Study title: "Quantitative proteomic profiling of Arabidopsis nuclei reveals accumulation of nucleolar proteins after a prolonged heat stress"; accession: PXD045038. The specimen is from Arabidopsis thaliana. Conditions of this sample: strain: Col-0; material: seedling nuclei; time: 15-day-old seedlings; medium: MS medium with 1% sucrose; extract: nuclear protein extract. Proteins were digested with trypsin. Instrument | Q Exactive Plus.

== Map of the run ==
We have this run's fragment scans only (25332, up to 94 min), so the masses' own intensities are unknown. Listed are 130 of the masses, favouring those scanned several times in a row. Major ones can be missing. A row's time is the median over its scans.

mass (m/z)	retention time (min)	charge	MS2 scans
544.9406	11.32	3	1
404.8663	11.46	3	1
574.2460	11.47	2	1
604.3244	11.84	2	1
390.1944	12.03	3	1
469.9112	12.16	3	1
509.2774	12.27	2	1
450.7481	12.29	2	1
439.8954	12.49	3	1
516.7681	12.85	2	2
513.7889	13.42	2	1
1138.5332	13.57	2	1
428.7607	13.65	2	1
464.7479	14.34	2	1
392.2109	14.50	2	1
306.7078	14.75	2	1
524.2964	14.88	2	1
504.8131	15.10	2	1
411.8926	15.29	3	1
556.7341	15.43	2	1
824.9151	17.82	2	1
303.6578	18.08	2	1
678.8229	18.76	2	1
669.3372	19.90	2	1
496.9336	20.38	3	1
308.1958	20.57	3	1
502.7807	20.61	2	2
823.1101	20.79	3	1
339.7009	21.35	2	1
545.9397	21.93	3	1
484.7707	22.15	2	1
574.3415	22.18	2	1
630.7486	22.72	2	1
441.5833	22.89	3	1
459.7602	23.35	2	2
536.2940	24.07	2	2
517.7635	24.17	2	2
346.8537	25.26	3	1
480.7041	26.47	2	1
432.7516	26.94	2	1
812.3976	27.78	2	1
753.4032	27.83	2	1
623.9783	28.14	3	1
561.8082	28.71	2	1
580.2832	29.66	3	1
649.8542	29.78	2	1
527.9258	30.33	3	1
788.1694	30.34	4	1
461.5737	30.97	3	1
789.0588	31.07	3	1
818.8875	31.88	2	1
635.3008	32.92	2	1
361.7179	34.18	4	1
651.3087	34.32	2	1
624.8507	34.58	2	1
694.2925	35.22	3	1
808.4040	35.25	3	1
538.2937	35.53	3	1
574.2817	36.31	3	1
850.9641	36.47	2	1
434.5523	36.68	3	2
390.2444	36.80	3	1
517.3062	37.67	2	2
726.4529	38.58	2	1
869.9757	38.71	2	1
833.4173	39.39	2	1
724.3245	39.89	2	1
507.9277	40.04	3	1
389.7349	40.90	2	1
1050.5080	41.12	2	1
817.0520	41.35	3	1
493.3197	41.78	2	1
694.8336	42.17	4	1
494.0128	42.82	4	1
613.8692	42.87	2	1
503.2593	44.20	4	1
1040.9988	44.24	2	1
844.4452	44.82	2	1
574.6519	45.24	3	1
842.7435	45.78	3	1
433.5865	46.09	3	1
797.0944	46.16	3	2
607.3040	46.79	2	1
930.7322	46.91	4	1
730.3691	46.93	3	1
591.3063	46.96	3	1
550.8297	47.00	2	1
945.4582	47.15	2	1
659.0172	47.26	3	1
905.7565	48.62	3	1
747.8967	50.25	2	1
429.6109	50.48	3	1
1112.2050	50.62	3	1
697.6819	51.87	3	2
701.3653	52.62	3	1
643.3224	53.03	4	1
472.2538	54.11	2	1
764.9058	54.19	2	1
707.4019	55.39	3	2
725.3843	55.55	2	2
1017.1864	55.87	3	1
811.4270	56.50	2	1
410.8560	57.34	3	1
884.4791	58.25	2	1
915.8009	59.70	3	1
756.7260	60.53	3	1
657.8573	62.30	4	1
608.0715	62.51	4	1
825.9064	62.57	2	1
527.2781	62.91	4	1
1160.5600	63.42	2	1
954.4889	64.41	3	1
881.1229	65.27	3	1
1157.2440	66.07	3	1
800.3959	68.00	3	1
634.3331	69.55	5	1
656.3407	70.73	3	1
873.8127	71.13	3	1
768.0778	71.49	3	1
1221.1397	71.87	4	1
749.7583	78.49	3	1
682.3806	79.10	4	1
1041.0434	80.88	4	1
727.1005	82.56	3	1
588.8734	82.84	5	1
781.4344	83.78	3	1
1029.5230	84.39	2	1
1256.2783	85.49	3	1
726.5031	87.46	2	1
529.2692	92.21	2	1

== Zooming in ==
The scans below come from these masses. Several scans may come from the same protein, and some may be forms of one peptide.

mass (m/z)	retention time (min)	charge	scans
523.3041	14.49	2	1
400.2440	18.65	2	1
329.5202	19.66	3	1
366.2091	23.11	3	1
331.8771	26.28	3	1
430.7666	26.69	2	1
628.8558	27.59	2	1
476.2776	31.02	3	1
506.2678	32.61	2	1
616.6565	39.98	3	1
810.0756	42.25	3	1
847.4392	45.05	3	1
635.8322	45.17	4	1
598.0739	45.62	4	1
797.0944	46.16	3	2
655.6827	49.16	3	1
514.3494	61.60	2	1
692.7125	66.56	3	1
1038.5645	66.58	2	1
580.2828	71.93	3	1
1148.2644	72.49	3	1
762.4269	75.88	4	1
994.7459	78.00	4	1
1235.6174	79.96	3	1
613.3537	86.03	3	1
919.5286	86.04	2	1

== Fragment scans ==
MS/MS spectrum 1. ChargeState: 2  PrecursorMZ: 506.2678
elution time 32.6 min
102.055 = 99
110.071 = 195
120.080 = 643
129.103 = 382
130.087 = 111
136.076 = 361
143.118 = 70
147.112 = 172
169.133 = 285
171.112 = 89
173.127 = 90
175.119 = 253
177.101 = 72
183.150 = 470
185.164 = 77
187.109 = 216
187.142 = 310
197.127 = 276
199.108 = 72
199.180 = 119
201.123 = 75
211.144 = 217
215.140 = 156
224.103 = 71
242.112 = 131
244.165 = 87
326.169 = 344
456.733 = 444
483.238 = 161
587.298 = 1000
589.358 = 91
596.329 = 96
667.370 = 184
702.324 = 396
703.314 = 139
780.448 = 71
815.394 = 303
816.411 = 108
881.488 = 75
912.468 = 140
Proposed peptides:
1. VPLDPWER	near certain
Assigned peaks: E immonium 102.055; a2 169.133; y1 175.119; b2 197.127; y7++ 456.733; y4 587.298; y5 702.324; y6 815.394; y7 912.468

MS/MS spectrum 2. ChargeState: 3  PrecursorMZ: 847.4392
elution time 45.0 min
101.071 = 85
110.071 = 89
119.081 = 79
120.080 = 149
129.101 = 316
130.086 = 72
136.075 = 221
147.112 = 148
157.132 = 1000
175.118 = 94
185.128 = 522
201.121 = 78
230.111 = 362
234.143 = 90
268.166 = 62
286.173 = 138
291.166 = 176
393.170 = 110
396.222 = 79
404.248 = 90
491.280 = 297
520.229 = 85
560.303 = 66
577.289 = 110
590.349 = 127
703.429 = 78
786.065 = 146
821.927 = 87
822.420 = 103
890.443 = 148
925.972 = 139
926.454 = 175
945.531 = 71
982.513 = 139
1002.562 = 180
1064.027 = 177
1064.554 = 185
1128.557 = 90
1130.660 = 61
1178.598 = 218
Proposed peptides:
1. AITQYIAHFYSDKGNQLVSLGSK	near certain
Assigned peaks: Q immonium 101.071; H immonium 110.071; F immonium 120.080; y1-H2O 129.101; y1-NH3 130.086; Y immonium 136.075; y1 147.112; a2 157.132; b2 185.128; SL internal 201.121; TQ internal 230.111; y2 234.143; b3-H2O 268.166; b3 286.173; y3 291.166; b4-H2O 396.222; y4 404.248; y5 491.280; b5 577.289; y6 590.349; y7 703.429; y21+++ 786.065; y15++ 821.927; y16++ 890.443; y17++ 925.972; y9 945.531; y18++ 982.513; y10 1002.562; y19++ 1064.027; y11 1130.660; y21++ 1178.598

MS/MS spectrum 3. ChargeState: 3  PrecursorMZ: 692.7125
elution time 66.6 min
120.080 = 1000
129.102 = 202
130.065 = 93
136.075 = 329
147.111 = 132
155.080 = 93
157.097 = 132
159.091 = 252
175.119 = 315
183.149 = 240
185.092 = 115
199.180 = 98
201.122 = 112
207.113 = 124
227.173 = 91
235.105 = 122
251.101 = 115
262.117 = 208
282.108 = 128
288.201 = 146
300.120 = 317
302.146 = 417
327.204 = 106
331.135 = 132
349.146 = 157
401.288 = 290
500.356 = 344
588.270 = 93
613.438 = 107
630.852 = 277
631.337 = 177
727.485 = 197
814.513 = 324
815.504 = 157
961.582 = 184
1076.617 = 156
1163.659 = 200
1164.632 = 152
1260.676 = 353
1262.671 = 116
Proposed peptides:
1. FNSLSGPIPSDFSNLVLLR	near certain
Assigned peaks: F immonium 120.080; GP internal 155.080; PS-CO internal 157.097; y1 175.119; PS internal 185.092; SL internal 201.122; b2 262.117; PSD-H2O internal 282.108; y2 288.201; PSD internal 300.120; NLV internal 327.204; b3-H2O 331.135; b3 349.146; y3 401.288; y4 500.356; b6-H2O 588.270; y5 613.438; y11++ 630.852; y6 727.485; y7 814.513; y8 961.582; y9 1076.617; y10 1163.659; y11 1260.676

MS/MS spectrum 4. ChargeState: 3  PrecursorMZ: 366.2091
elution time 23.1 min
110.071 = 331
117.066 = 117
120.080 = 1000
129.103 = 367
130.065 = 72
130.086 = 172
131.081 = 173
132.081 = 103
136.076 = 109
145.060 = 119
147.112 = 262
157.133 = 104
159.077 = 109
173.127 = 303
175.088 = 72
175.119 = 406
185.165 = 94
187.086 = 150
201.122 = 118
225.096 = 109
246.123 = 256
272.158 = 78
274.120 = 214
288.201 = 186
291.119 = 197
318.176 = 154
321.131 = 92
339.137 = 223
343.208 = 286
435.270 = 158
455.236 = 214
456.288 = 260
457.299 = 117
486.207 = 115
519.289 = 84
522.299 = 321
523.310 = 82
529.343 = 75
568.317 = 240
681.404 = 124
Proposed peptides:
1. GSLSAILHGNK	likely
2. GSLSALLHGNK	long shot
Assigned peaks (best match): H immonium 110.071; a2 117.066; y1-H2O 129.103; y1-NH3 130.086; y2++ 131.081; b2 145.060; y1 147.112; LSA internal 272.158; y3 318.176; AILH internal 435.270; y4 455.236; y5 568.317; y6 681.404

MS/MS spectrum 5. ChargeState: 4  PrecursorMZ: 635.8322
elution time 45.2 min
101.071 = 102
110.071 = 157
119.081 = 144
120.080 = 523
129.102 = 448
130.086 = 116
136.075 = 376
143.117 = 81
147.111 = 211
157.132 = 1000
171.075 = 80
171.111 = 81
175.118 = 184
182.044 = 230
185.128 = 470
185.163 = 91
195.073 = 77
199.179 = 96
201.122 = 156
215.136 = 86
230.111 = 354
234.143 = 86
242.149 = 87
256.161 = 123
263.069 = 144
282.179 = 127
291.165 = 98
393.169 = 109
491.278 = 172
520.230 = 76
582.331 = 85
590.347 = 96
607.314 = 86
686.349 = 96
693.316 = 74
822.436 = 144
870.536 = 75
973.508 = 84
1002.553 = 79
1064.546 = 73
The same neutral mass as scan 2, at another charge and at about the same time. Recurring here: scan 2's b2, y1, y2, y3, y5, y6 and y10.
Proposed peptides:
1. AITQYIAHFYSDKGNQLVSLGSK	very likely
Assigned peaks: Q immonium 101.071; H immonium 110.071; F immonium 120.080; y1-H2O 129.102; y1-NH3 130.086; Y immonium 136.075; LG-CO internal 143.117; y1 147.111; a2 157.132; LG internal 171.111; b2 185.128; SL internal 201.122; IT internal 215.136; TQ internal 230.111; y2 234.143; QL internal 242.149; y3 291.165; y5 491.278; y6 590.347; y18-H2O++ 973.508; y10 1002.553

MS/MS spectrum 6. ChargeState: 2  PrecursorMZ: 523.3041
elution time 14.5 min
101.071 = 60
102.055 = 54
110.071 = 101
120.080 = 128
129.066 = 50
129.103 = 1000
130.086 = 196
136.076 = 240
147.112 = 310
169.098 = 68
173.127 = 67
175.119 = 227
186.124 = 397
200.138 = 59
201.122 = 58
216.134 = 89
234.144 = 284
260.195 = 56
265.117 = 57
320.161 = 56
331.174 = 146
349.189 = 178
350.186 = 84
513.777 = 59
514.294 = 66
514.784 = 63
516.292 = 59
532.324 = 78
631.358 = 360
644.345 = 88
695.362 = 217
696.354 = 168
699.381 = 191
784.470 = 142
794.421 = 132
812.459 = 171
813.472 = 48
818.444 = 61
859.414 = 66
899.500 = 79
Proposed peptides:
1. VRDGLTGLSK	very likely
Assigned peaks: y1-H2O 129.103; y1-NH3 130.086; y1 147.112; y2-H2O 216.134; y2 234.144; b7++ 350.186; p-H2O++ 514.294; p-NH3++ 514.784; b7 699.381; b8 812.459; b9 899.500

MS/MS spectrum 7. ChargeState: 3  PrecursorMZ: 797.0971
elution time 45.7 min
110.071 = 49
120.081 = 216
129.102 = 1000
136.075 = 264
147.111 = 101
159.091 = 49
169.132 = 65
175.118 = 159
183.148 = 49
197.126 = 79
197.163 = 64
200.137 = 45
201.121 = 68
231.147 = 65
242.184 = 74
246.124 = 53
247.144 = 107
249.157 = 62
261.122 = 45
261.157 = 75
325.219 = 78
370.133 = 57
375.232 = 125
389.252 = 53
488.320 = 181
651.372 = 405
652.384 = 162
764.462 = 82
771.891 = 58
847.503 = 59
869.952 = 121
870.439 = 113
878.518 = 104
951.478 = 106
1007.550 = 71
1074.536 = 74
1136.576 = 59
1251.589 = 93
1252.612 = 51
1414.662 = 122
Proposed peptides:
1. KLFVYPVKYDEENIYISIR	near certain
Assigned peaks: F immonium 120.081; Y immonium 136.075; PV-CO internal 169.132; y1 175.118; PV internal 197.126; IS internal 201.121; b2 242.184; FV internal 247.144; YP internal 261.122; LF internal 261.157; PVK internal 325.219; y3 375.232; b3 389.252; b4 488.320; y5 651.372; y6 764.462; y12++ 771.891; b7 847.503; b14++ 869.952; y7 878.518; b15++ 951.478; y8 1007.550; y17++ 1074.536; y9 1136.576; y10 1251.589; y11 1414.662

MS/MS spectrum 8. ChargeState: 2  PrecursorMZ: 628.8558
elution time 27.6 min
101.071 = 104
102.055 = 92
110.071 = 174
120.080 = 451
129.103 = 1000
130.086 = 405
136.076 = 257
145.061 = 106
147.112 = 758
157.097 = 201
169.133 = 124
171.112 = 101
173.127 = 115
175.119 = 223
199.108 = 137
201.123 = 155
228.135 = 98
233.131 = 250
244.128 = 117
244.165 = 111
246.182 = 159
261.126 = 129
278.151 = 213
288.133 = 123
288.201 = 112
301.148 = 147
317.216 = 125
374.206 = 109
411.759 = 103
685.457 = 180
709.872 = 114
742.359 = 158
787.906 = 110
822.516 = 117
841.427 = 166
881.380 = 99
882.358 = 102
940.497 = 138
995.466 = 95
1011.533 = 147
Proposed peptides:
1. ASFEHGLVVAVK	near certain
Assigned peaks: E immonium 102.055; H immonium 110.071; F immonium 120.080; y1-H2O 129.103; y1-NH3 130.086; y1 147.112; GL internal 171.112; y2 246.182; a3 278.151; b3-H2O 288.133; y3 317.216; y8++ 411.759; y7 685.457; b7 742.359; y8 822.516; b8 841.427; b9 940.497; b10 1011.533

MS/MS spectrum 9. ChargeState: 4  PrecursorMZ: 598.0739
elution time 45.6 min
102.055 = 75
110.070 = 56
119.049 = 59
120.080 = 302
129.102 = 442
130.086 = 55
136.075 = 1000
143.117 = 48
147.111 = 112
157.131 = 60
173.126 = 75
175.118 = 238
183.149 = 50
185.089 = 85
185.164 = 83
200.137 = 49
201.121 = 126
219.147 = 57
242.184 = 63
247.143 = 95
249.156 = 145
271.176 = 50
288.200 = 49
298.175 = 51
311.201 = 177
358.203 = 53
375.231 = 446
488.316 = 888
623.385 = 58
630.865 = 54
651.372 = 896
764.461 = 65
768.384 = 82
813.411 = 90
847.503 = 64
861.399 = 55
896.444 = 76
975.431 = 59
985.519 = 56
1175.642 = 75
Same neutral mass as scan 7, at another charge and at about the same time. Recurring here: scan 7's b2, b4, b7, y1, y3, y5 and y6.
Proposed peptides:
1. KLFVYPVKYDEENIYISIR	very likely
Assigned peaks: E immonium 102.055; F immonium 120.080; Y immonium 136.075; IS-CO internal 173.126; y1 175.118; IS internal 201.121; FV-CO internal 219.147; b2 242.184; FV internal 247.143; y2-NH3 271.176; y2 288.200; y3-NH3 358.203; y3 375.231; b4 488.316; y5 651.372; y6 764.461; b13++ 813.411; b7 847.503

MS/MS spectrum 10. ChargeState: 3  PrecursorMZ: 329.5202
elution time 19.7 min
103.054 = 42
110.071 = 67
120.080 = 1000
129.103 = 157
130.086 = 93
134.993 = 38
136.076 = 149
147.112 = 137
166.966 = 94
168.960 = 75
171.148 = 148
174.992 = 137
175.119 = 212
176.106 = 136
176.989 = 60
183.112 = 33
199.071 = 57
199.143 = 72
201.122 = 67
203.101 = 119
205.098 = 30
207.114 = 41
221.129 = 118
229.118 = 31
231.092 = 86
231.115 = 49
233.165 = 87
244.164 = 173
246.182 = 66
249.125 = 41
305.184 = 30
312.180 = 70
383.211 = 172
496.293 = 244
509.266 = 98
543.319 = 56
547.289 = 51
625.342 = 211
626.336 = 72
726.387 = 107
Proposed peptides:
1. IFTELAHR	near certain
Assigned peaks: H immonium 110.071; F immonium 120.080; y1 175.119; FT-CO internal 221.129; a2 233.165; FT internal 249.125; y2 312.180; y3 383.211; y4 496.293; y5 625.342; y6 726.387

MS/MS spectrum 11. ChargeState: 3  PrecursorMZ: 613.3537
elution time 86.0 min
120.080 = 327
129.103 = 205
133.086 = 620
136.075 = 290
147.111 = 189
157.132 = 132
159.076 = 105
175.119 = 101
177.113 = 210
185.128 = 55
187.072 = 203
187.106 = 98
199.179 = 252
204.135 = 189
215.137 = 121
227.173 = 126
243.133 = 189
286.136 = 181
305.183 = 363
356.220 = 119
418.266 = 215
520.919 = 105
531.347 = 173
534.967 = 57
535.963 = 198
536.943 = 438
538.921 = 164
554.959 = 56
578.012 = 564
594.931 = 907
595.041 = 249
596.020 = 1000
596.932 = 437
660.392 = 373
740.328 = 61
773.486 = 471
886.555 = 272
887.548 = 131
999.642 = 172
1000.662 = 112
Proposed peptides:
1. ADVYSFGVLILELLTGK	toss-up
2. ADVYSFGVLLLEILTGK	toss-up
Assigned peaks (best match): F immonium 120.080; y1-H2O 129.103; Y immonium 136.075; y1 147.111; a2 159.076; b2 187.072; y2-NH3 187.106; y2 204.135; b3 286.136; y3 305.183; ILE internal 356.220; y4 418.266; y5 531.347; y6 660.392; b7 740.328; y7 773.486; y8 886.555; y9 999.642

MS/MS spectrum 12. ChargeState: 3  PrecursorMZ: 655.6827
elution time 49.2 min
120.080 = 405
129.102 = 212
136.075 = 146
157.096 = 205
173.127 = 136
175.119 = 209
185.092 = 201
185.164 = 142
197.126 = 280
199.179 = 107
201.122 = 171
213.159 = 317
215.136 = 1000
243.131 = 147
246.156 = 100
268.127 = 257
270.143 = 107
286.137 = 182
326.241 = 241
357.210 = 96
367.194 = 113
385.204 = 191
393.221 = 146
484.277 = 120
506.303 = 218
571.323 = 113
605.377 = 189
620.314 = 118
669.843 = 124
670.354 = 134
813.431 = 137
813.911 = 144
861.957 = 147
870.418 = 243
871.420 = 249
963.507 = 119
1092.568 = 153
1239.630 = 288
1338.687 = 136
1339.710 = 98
Proposed peptides:
1. EIPSTVVFEDDKVLAFR	near certain
Assigned peaks: F immonium 120.080; PS-CO internal 157.096; TV-CO internal 173.127; y1 175.119; PS internal 185.092; VL-CO internal 185.164; TV internal 201.122; VL internal 213.159; a2 215.136; b2 243.131; PST-H2O internal 268.127; PST internal 286.137; PSTV internal 385.204; y3 393.221; PSTVV internal 484.277; y4 506.303; y5 605.377; y10++ 620.314; y11++ 669.843; y14++ 813.431; b15-NH3++ 813.911; y15++ 861.957; y8 963.507; y9 1092.568; y10 1239.630; y11 1338.687

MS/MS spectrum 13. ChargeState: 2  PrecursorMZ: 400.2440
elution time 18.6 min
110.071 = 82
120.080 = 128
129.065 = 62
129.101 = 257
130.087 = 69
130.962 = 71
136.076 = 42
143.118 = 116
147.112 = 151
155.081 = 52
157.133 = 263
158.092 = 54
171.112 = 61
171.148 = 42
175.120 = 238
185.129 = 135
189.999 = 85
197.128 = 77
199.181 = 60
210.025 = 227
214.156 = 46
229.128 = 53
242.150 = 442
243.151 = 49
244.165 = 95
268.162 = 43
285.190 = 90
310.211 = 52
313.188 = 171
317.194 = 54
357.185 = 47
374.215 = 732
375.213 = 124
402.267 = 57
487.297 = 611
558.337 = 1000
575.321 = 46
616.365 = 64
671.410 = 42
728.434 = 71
Proposed peptides:
1. AGIALGAAR	near certain
Assigned peaks: b2 129.065; GI-CO internal 143.118; IA-CO internal 157.133; y1-NH3 158.092; GI internal 171.112; y1 175.120; IA internal 185.129; a3 214.156; y2-NH3 229.128; b3 242.150; a4 285.190; b4 313.188; y3 317.194; y4-NH3 357.185; y4 374.215; y5 487.297; y6 558.337; y8 728.434

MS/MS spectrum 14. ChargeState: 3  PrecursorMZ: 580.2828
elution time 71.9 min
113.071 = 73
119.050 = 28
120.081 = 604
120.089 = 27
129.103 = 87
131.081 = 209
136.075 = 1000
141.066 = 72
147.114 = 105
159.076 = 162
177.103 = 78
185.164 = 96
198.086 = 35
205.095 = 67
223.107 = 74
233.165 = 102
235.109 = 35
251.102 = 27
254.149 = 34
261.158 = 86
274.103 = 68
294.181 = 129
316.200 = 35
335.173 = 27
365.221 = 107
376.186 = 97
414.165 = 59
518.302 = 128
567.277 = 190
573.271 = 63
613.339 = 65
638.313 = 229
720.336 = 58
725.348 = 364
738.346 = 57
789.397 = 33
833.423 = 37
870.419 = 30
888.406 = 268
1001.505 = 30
Proposed peptides:
1. GTGFLDFLYSASDAFK	near certain
Assigned peaks: F immonium 120.081; y1-H2O 129.103; a2 131.081; Y immonium 136.075; b2-H2O 141.066; y1 147.114; b2 159.076; GF-CO internal 177.103; b3-H2O 198.086; GF internal 205.095; YS-CO internal 223.107; FL-CO internal 233.165; YS internal 251.102; FL internal 261.158; ASD internal 274.103; y2 294.181; y3 365.221; FLD internal 376.186; y5 567.277; b6-H2O 573.271; y6 638.313; b7-H2O 720.336; y7 725.348; b7 738.346; b8-H2O 833.423; y8 888.406; y9 1001.505

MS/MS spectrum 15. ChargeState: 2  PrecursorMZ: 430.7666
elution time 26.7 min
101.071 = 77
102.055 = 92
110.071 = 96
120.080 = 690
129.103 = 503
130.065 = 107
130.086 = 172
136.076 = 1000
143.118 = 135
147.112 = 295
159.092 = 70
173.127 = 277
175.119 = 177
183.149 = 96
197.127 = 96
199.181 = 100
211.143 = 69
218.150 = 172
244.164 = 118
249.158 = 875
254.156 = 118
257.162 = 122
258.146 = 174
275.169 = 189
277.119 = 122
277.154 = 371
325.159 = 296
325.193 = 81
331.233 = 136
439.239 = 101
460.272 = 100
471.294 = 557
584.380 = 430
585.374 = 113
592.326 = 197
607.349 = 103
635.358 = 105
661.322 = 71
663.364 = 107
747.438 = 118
Proposed peptides:
1. LYLPVQK	very likely
Assigned peaks: Q immonium 101.071; y1-H2O 129.103; y1-NH3 130.086; Y immonium 136.076; y1 147.112; LP-CO internal 183.149; PV internal 197.127; LP internal 211.143; a2 249.158; y2-H2O 257.162; y2-NH3 258.146; y2 275.169; b2 277.154; y4 471.294; y5 584.380; y6 747.438

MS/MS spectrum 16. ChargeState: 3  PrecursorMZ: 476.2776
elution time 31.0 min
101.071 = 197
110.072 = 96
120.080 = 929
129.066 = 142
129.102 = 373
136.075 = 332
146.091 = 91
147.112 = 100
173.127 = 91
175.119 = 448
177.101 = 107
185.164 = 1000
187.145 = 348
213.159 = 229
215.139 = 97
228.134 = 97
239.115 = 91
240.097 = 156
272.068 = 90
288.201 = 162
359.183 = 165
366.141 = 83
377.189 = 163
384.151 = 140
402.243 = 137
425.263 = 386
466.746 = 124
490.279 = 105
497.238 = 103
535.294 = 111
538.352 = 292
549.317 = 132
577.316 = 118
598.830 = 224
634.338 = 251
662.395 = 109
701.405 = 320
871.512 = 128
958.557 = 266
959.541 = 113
Proposed peptides:
1. LVQQSGLYLHLR	near certain
Assigned peaks: Q immonium 101.071; H immonium 110.072; Y immonium 136.075; y1 175.119; a2 185.164; b2 213.159; VQ internal 228.134; y2 288.201; y3 425.263; y9-NH3++ 535.294; y4 538.352; y10-H2O++ 598.830; y5 701.405; y7 871.512; y8 958.557

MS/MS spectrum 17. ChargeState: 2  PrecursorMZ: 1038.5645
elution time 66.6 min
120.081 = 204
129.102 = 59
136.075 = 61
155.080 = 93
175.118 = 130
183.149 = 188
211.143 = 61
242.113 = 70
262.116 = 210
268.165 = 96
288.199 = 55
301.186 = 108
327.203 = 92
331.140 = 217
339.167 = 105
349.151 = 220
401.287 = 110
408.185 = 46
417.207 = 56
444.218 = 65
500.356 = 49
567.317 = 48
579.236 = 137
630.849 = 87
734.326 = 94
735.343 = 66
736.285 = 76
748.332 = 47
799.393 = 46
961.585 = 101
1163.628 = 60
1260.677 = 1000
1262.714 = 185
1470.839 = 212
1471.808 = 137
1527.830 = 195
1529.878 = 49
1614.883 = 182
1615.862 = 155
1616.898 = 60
The same neutral mass as scan 3, in a different charge state and at about the same time. Shared peaks include that scan's b3, y1, y2, y3, y4, y8, y11 and y11++.
Proposed peptides:
1. FNSLSGPIPSDFSNLVLLR	near certain
Assigned peaks: F immonium 120.081; GP internal 155.080; y1 175.118; PI-CO internal 183.149; PI internal 211.143; SGP internal 242.113; b2 262.116; GPI internal 268.165; y2 288.199; NLV internal 327.203; b3-H2O 331.140; b3 349.151; y3 401.287; b4-H2O 444.218; y4 500.356; y11++ 630.849; b8-NH3 799.393; y8 961.585; y10 1163.628; y11 1260.677; y13 1470.839; y14 1527.830; y15 1614.883

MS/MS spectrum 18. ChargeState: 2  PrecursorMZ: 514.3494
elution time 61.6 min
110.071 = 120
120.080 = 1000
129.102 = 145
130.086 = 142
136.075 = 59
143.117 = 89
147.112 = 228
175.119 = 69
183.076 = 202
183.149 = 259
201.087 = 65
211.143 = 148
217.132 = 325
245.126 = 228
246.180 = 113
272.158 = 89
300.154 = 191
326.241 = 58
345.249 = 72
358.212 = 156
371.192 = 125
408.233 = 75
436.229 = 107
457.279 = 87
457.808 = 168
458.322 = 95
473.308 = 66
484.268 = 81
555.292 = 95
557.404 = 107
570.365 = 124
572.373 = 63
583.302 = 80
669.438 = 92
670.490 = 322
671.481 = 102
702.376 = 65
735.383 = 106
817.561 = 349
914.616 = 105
Proposed peptides:
1. LPFLVLVVK	near certain
Assigned peaks: F immonium 120.080; y1-H2O 129.102; y1-NH3 130.086; y1 147.112; a2 183.149; b2 211.143; y2 246.180; y3 345.249; b3 358.212; PFLV internal 457.279; y8++ 457.808; FLVL internal 473.308; y5 557.404; b5 570.365; PFLVLV internal 669.438; y6 670.490; y7 817.561; y8 914.616

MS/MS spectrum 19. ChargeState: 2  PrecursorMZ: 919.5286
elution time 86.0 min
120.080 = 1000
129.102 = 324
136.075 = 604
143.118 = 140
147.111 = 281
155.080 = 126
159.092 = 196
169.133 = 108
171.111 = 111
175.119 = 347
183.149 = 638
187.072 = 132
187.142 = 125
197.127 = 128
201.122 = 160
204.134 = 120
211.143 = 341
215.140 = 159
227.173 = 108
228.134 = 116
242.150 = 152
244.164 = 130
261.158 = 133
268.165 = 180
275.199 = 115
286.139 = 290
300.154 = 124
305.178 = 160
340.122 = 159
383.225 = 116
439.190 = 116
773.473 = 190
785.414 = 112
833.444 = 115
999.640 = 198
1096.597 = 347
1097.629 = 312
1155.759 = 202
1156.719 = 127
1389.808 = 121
Proposed peptides:
1. ADVYSFGVLILELLTGK	very likely
Assigned peaks: F immonium 120.080; y1-H2O 129.102; Y immonium 136.075; y1 147.111; b2 187.072; y2 204.134; b3 286.139; y3 305.178; y7 773.473; y9 999.640; y13 1389.808

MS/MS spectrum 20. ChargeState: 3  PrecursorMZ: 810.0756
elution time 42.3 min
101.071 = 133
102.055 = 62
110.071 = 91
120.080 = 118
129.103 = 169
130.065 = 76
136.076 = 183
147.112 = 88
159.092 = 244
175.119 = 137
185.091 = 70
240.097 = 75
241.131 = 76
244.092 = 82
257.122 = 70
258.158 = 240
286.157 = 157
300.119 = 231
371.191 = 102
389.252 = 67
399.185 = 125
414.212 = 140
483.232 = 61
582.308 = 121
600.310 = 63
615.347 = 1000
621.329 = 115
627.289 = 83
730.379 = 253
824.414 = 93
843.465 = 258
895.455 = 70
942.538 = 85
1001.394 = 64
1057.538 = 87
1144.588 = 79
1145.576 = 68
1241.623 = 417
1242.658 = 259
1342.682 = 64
Proposed peptides:
1. WVQSVTEQQTPSDVLDPELTR	near certain
Assigned peaks: Q immonium 101.071; E immonium 102.055; W immonium 159.092; y1 175.119; PS internal 185.091; a2 258.158; b2 286.157; PSD internal 300.119; y3 389.252; b3 414.212; b4-H2O 483.232; b5-H2O 582.308; b5 600.310; y5 615.347; y11++ 621.329; y6 730.379; y7 843.465; y8 942.538; y9 1057.538; y10 1144.588; y11 1241.623; y12 1342.682

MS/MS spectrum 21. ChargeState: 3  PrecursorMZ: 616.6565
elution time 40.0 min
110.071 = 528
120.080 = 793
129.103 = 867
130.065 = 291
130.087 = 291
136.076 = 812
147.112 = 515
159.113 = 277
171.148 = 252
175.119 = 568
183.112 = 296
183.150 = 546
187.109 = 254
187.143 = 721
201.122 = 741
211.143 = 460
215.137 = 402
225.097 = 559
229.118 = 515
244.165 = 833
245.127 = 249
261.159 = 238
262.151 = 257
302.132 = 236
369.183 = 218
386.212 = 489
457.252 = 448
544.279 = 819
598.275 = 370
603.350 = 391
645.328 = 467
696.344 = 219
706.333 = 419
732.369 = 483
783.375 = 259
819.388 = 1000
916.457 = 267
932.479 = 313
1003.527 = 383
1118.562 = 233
Proposed peptides:
1. VSDYGLAPIISSTSAPNR	near certain
Assigned peaks: Y immonium 136.076; a2 159.113; y1 175.119; b2 187.109; b3 302.132; y3-NH3 369.183; y3 386.212; y4 457.252; y5 544.279; y6 645.328; b7 706.333; y7 732.369; y8 819.388; b9 916.457; y9 932.479

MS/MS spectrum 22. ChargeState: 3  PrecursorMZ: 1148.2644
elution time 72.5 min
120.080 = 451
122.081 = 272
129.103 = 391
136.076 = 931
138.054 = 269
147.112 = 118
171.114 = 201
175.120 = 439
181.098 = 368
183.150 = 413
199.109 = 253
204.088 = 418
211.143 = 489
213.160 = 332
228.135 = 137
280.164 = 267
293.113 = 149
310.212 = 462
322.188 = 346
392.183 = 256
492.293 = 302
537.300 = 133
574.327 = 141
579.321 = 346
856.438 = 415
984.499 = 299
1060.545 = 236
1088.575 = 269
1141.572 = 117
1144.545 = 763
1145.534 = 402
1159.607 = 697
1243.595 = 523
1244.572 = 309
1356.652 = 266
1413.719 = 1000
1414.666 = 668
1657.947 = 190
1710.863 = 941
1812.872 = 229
Proposed peptides:
1. VLINNIEEYAPIVYTPTVGLVC[Carbamidomethyl]QNYSGLFR	very likely
Assigned peaks: F immonium 120.080; Y immonium 136.076; GL internal 171.114; y1 175.120; TP-H2O internal 181.098; PI-CO internal 183.150; TP internal 199.109; PI internal 211.143; b2 213.160; IN internal 228.135; EY internal 293.113; PIV internal 310.212; y2 322.188; y4 492.293; b5-NH3 537.300; PIVYT internal 574.327; y5 579.321; y7 856.438; y8 984.499; b9 1088.575; b10-H2O 1141.572; b10 1159.607; y10 1243.595; y11 1356.652; y12 1413.719; y15 1710.863

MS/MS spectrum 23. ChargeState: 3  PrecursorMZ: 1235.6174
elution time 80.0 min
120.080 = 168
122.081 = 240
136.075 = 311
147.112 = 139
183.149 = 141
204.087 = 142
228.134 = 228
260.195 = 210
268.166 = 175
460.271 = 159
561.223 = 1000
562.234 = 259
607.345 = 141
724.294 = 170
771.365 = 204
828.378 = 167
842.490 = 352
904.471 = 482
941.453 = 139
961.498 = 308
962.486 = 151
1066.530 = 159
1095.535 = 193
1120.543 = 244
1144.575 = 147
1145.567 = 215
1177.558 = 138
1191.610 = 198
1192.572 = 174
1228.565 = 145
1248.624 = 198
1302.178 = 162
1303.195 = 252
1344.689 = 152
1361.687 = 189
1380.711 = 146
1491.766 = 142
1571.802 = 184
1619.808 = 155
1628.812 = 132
Proposed peptides: unidentified

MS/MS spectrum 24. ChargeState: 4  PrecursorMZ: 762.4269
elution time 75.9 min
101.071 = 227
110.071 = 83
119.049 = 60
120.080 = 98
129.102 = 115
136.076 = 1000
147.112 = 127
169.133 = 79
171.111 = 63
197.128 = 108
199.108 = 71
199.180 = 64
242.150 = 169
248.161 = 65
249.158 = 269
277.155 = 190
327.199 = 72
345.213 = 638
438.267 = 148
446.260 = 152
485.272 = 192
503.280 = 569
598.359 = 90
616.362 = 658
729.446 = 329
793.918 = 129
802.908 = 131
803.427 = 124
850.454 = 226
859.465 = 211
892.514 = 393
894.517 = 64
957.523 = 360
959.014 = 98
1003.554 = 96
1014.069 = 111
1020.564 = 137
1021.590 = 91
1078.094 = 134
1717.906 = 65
Proposed peptides:
1. YLASDKFTLVDLHTIPVIQYLLGTPTK	near certain
Assigned peaks: Q immonium 101.071; H immonium 110.071; F immonium 120.080; y1-H2O 129.102; Y immonium 136.076; y1 147.112; PV-CO internal 169.133; LG internal 171.111; PV internal 197.128; TP internal 199.108; IQ internal 242.150; y2 248.161; a2 249.158; b2 277.155; y3-H2O 327.199; y3 345.213; y4 446.260; y5-H2O 485.272; y5 503.280; y6-H2O 598.359; y6 616.362; y7 729.446; b14-H2O++ 793.918; b14++ 802.908; b15-H2O++ 850.454; b15++ 859.465; y8 892.514; b17++ 957.523; y9-NH3 1003.554; b18++ 1014.069; y9 1020.564; b19++ 1078.094; b15 1717.906

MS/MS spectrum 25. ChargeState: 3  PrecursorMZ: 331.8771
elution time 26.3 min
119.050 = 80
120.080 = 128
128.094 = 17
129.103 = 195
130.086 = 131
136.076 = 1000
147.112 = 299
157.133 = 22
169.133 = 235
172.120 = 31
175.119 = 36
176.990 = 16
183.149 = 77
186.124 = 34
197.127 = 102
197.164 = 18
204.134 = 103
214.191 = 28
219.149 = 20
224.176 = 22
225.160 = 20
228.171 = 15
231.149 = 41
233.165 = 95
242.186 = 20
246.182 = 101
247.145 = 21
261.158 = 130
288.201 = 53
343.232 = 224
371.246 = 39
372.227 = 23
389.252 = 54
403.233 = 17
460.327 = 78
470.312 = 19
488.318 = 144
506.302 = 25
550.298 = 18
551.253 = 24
Compared with scan 7, this peptide measures about 1395.66 Da lighter. The peaks in common include that scan's b2, b3 and b4.
Proposed peptides:
1. KLFVYPVK	near certain
Assigned peaks: F immonium 120.080; y1-H2O 129.103; y1-NH3 130.086; Y immonium 136.076; y1 147.112; PV-CO internal 169.133; y3++ 172.120; b3-H2O++ 186.124; PV internal 197.127; a2 214.191; FV-CO internal 219.149; b2-H2O 224.176; b2-NH3 225.160; y2-H2O 228.171; LF-CO internal 233.165; b2 242.186; y2 246.182; FV internal 247.145; LF internal 261.158; y3 343.232; b3-H2O 371.246; b3-NH3 372.227; b3 389.252; a4 460.327; b4-H2O 470.312; b4 488.318; y4 506.302

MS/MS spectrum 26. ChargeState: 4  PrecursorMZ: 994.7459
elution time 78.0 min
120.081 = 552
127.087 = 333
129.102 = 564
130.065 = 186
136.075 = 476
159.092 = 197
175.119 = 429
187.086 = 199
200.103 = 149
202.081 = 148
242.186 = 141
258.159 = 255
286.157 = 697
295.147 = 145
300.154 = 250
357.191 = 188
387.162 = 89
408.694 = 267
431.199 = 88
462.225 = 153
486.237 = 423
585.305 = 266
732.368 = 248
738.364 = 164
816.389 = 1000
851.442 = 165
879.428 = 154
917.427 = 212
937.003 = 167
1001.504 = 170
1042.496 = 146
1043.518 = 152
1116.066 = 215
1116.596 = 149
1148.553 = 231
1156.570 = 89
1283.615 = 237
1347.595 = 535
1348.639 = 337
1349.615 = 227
Proposed peptides:
1. VWAEVFFYLAQNNVM[Oxidation]FEGILLKPSM[Oxidation]VTPGAEATDR	very likely
Assigned peaks: F immonium 120.081; Y immonium 136.075; W immonium 159.092; y1 175.119; AQ internal 200.103; LK internal 242.186; a2 258.159; b2 286.157; AEV internal 300.154; b3 357.191; WAE internal 387.162; y8++ 408.694; y4 462.225; b4 486.237; b5 585.305; b6 732.368; y14++ 738.364; y8 816.389; y16++ 851.442; b7 879.428; y9 917.427; b8 1042.496; y13-CH4SO 1283.615; y13 1347.595

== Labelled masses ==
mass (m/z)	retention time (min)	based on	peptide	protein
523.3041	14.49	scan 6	VRDGLTGLSK	HINT1
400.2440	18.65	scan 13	AGIALGAAR	At3g02880
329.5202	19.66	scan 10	IFTELAHR	At5g09770 (Q8LD39)
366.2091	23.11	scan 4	GSLSAILHGNK (I or L uncertain)	At3g02880 (or a close relative)
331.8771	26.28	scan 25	KLFVYPVK	hypothetical protein (A0A654EN28)
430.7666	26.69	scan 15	LYLPVQK	BUG22 (A0A384LN09)
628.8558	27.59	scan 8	ASFEHGLVVAVK	At3g02880
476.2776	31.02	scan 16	LVQQSGLYLHLR	BGAL1
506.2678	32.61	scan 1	VPLDPWER	At5g09770 (Q8LD39)
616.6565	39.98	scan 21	VSDYGLAPIISSTSAPNR	At3g02880
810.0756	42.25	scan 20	WVQSVTEQQTPSDVLDPELTR	At3g02880
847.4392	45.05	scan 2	AITQYIAHFYSDKGNQLVSLGSK	GSTF7
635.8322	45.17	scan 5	AITQYIAHFYSDKGNQLVSLGSK	GSTF7
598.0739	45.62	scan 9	KLFVYPVKYDEENIYISIR	hypothetical protein (A0A654EN28)
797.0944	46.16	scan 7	KLFVYPVKYDEENIYISIR	hypothetical protein (A0A654EN28)
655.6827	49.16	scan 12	EIPSTVVFEDDKVLAFR	HINT1
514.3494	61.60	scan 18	LPFLVLVVK	BUG22 (A0A384LN09)
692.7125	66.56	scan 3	FNSLSGPIPSDFSNLVLLR	At3g02880
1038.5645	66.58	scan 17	FNSLSGPIPSDFSNLVLLR	At3g02880
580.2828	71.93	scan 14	GTGFLDFLYSASDAFK	hypothetical protein (A0A654EN28)
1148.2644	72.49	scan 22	VLINNIEEYAPIVYTPTVGLVC[Carbamidomethyl]QNYSGLFR	NAD-ME1
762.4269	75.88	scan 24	YLASDKFTLVDLHTIPVIQYLLGTPTK	GSTF7
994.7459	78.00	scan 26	VWAEVFFYLAQNNVM[Oxidation]FEGILLKPSM[Oxidation]VTPGAEATDR	FBA1
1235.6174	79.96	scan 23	unassigned	-
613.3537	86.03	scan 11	ADVYSFGVLILELLTGK (I or L uncertain)	At3g02880 (or a close relative)
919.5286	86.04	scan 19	ADVYSFGVLILELLTGK	At3g02880 (or a close relative)

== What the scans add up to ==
- Scans 1 and 10: 2 peptides of At5g09770 (At5g09770, Q8LD39). These scans cover residues 76-83 and 133-140 of its 160 residues.
- Scans 2, 5 and 24: 2 peptides of Glutathione S-transferase F7 (GSTF7, Q9SRY5). These scans cover residues 70-92 and 157-183 of its 209 residues.
- Scans 3, 4, 8, 11, 13, 17, 19, 20 and 21: 7 peptides of Probable inactive receptor kinase At3g02880 (At3g02880, Q9M8T0). These scans cover residues 99-117, 362-373, 423-433, 446-454, 486-503, 522-538 and 555-575 of its 627 residues. 2 of the peptides could also come from a close relative.
- Scans 6 and 12: 2 peptides of Adenylylsulfatase HINT1 (HINT1, Q8GUN2). These scans cover residues 45-61 and 77-86 of its 147 residues.
- Scans 7, 9, 14 and 25: 3 peptides of hypothetical protein (AN1_LOCUS6189, A0A654EN28). These scans cover residues 177-195 and 272-287 of its 287 residues.
- Scans 15 and 18: 2 peptides of BUG22 (At3g12300, A0A384LN09). These scans cover residues 73-81 and 183-189 of its 190 residues.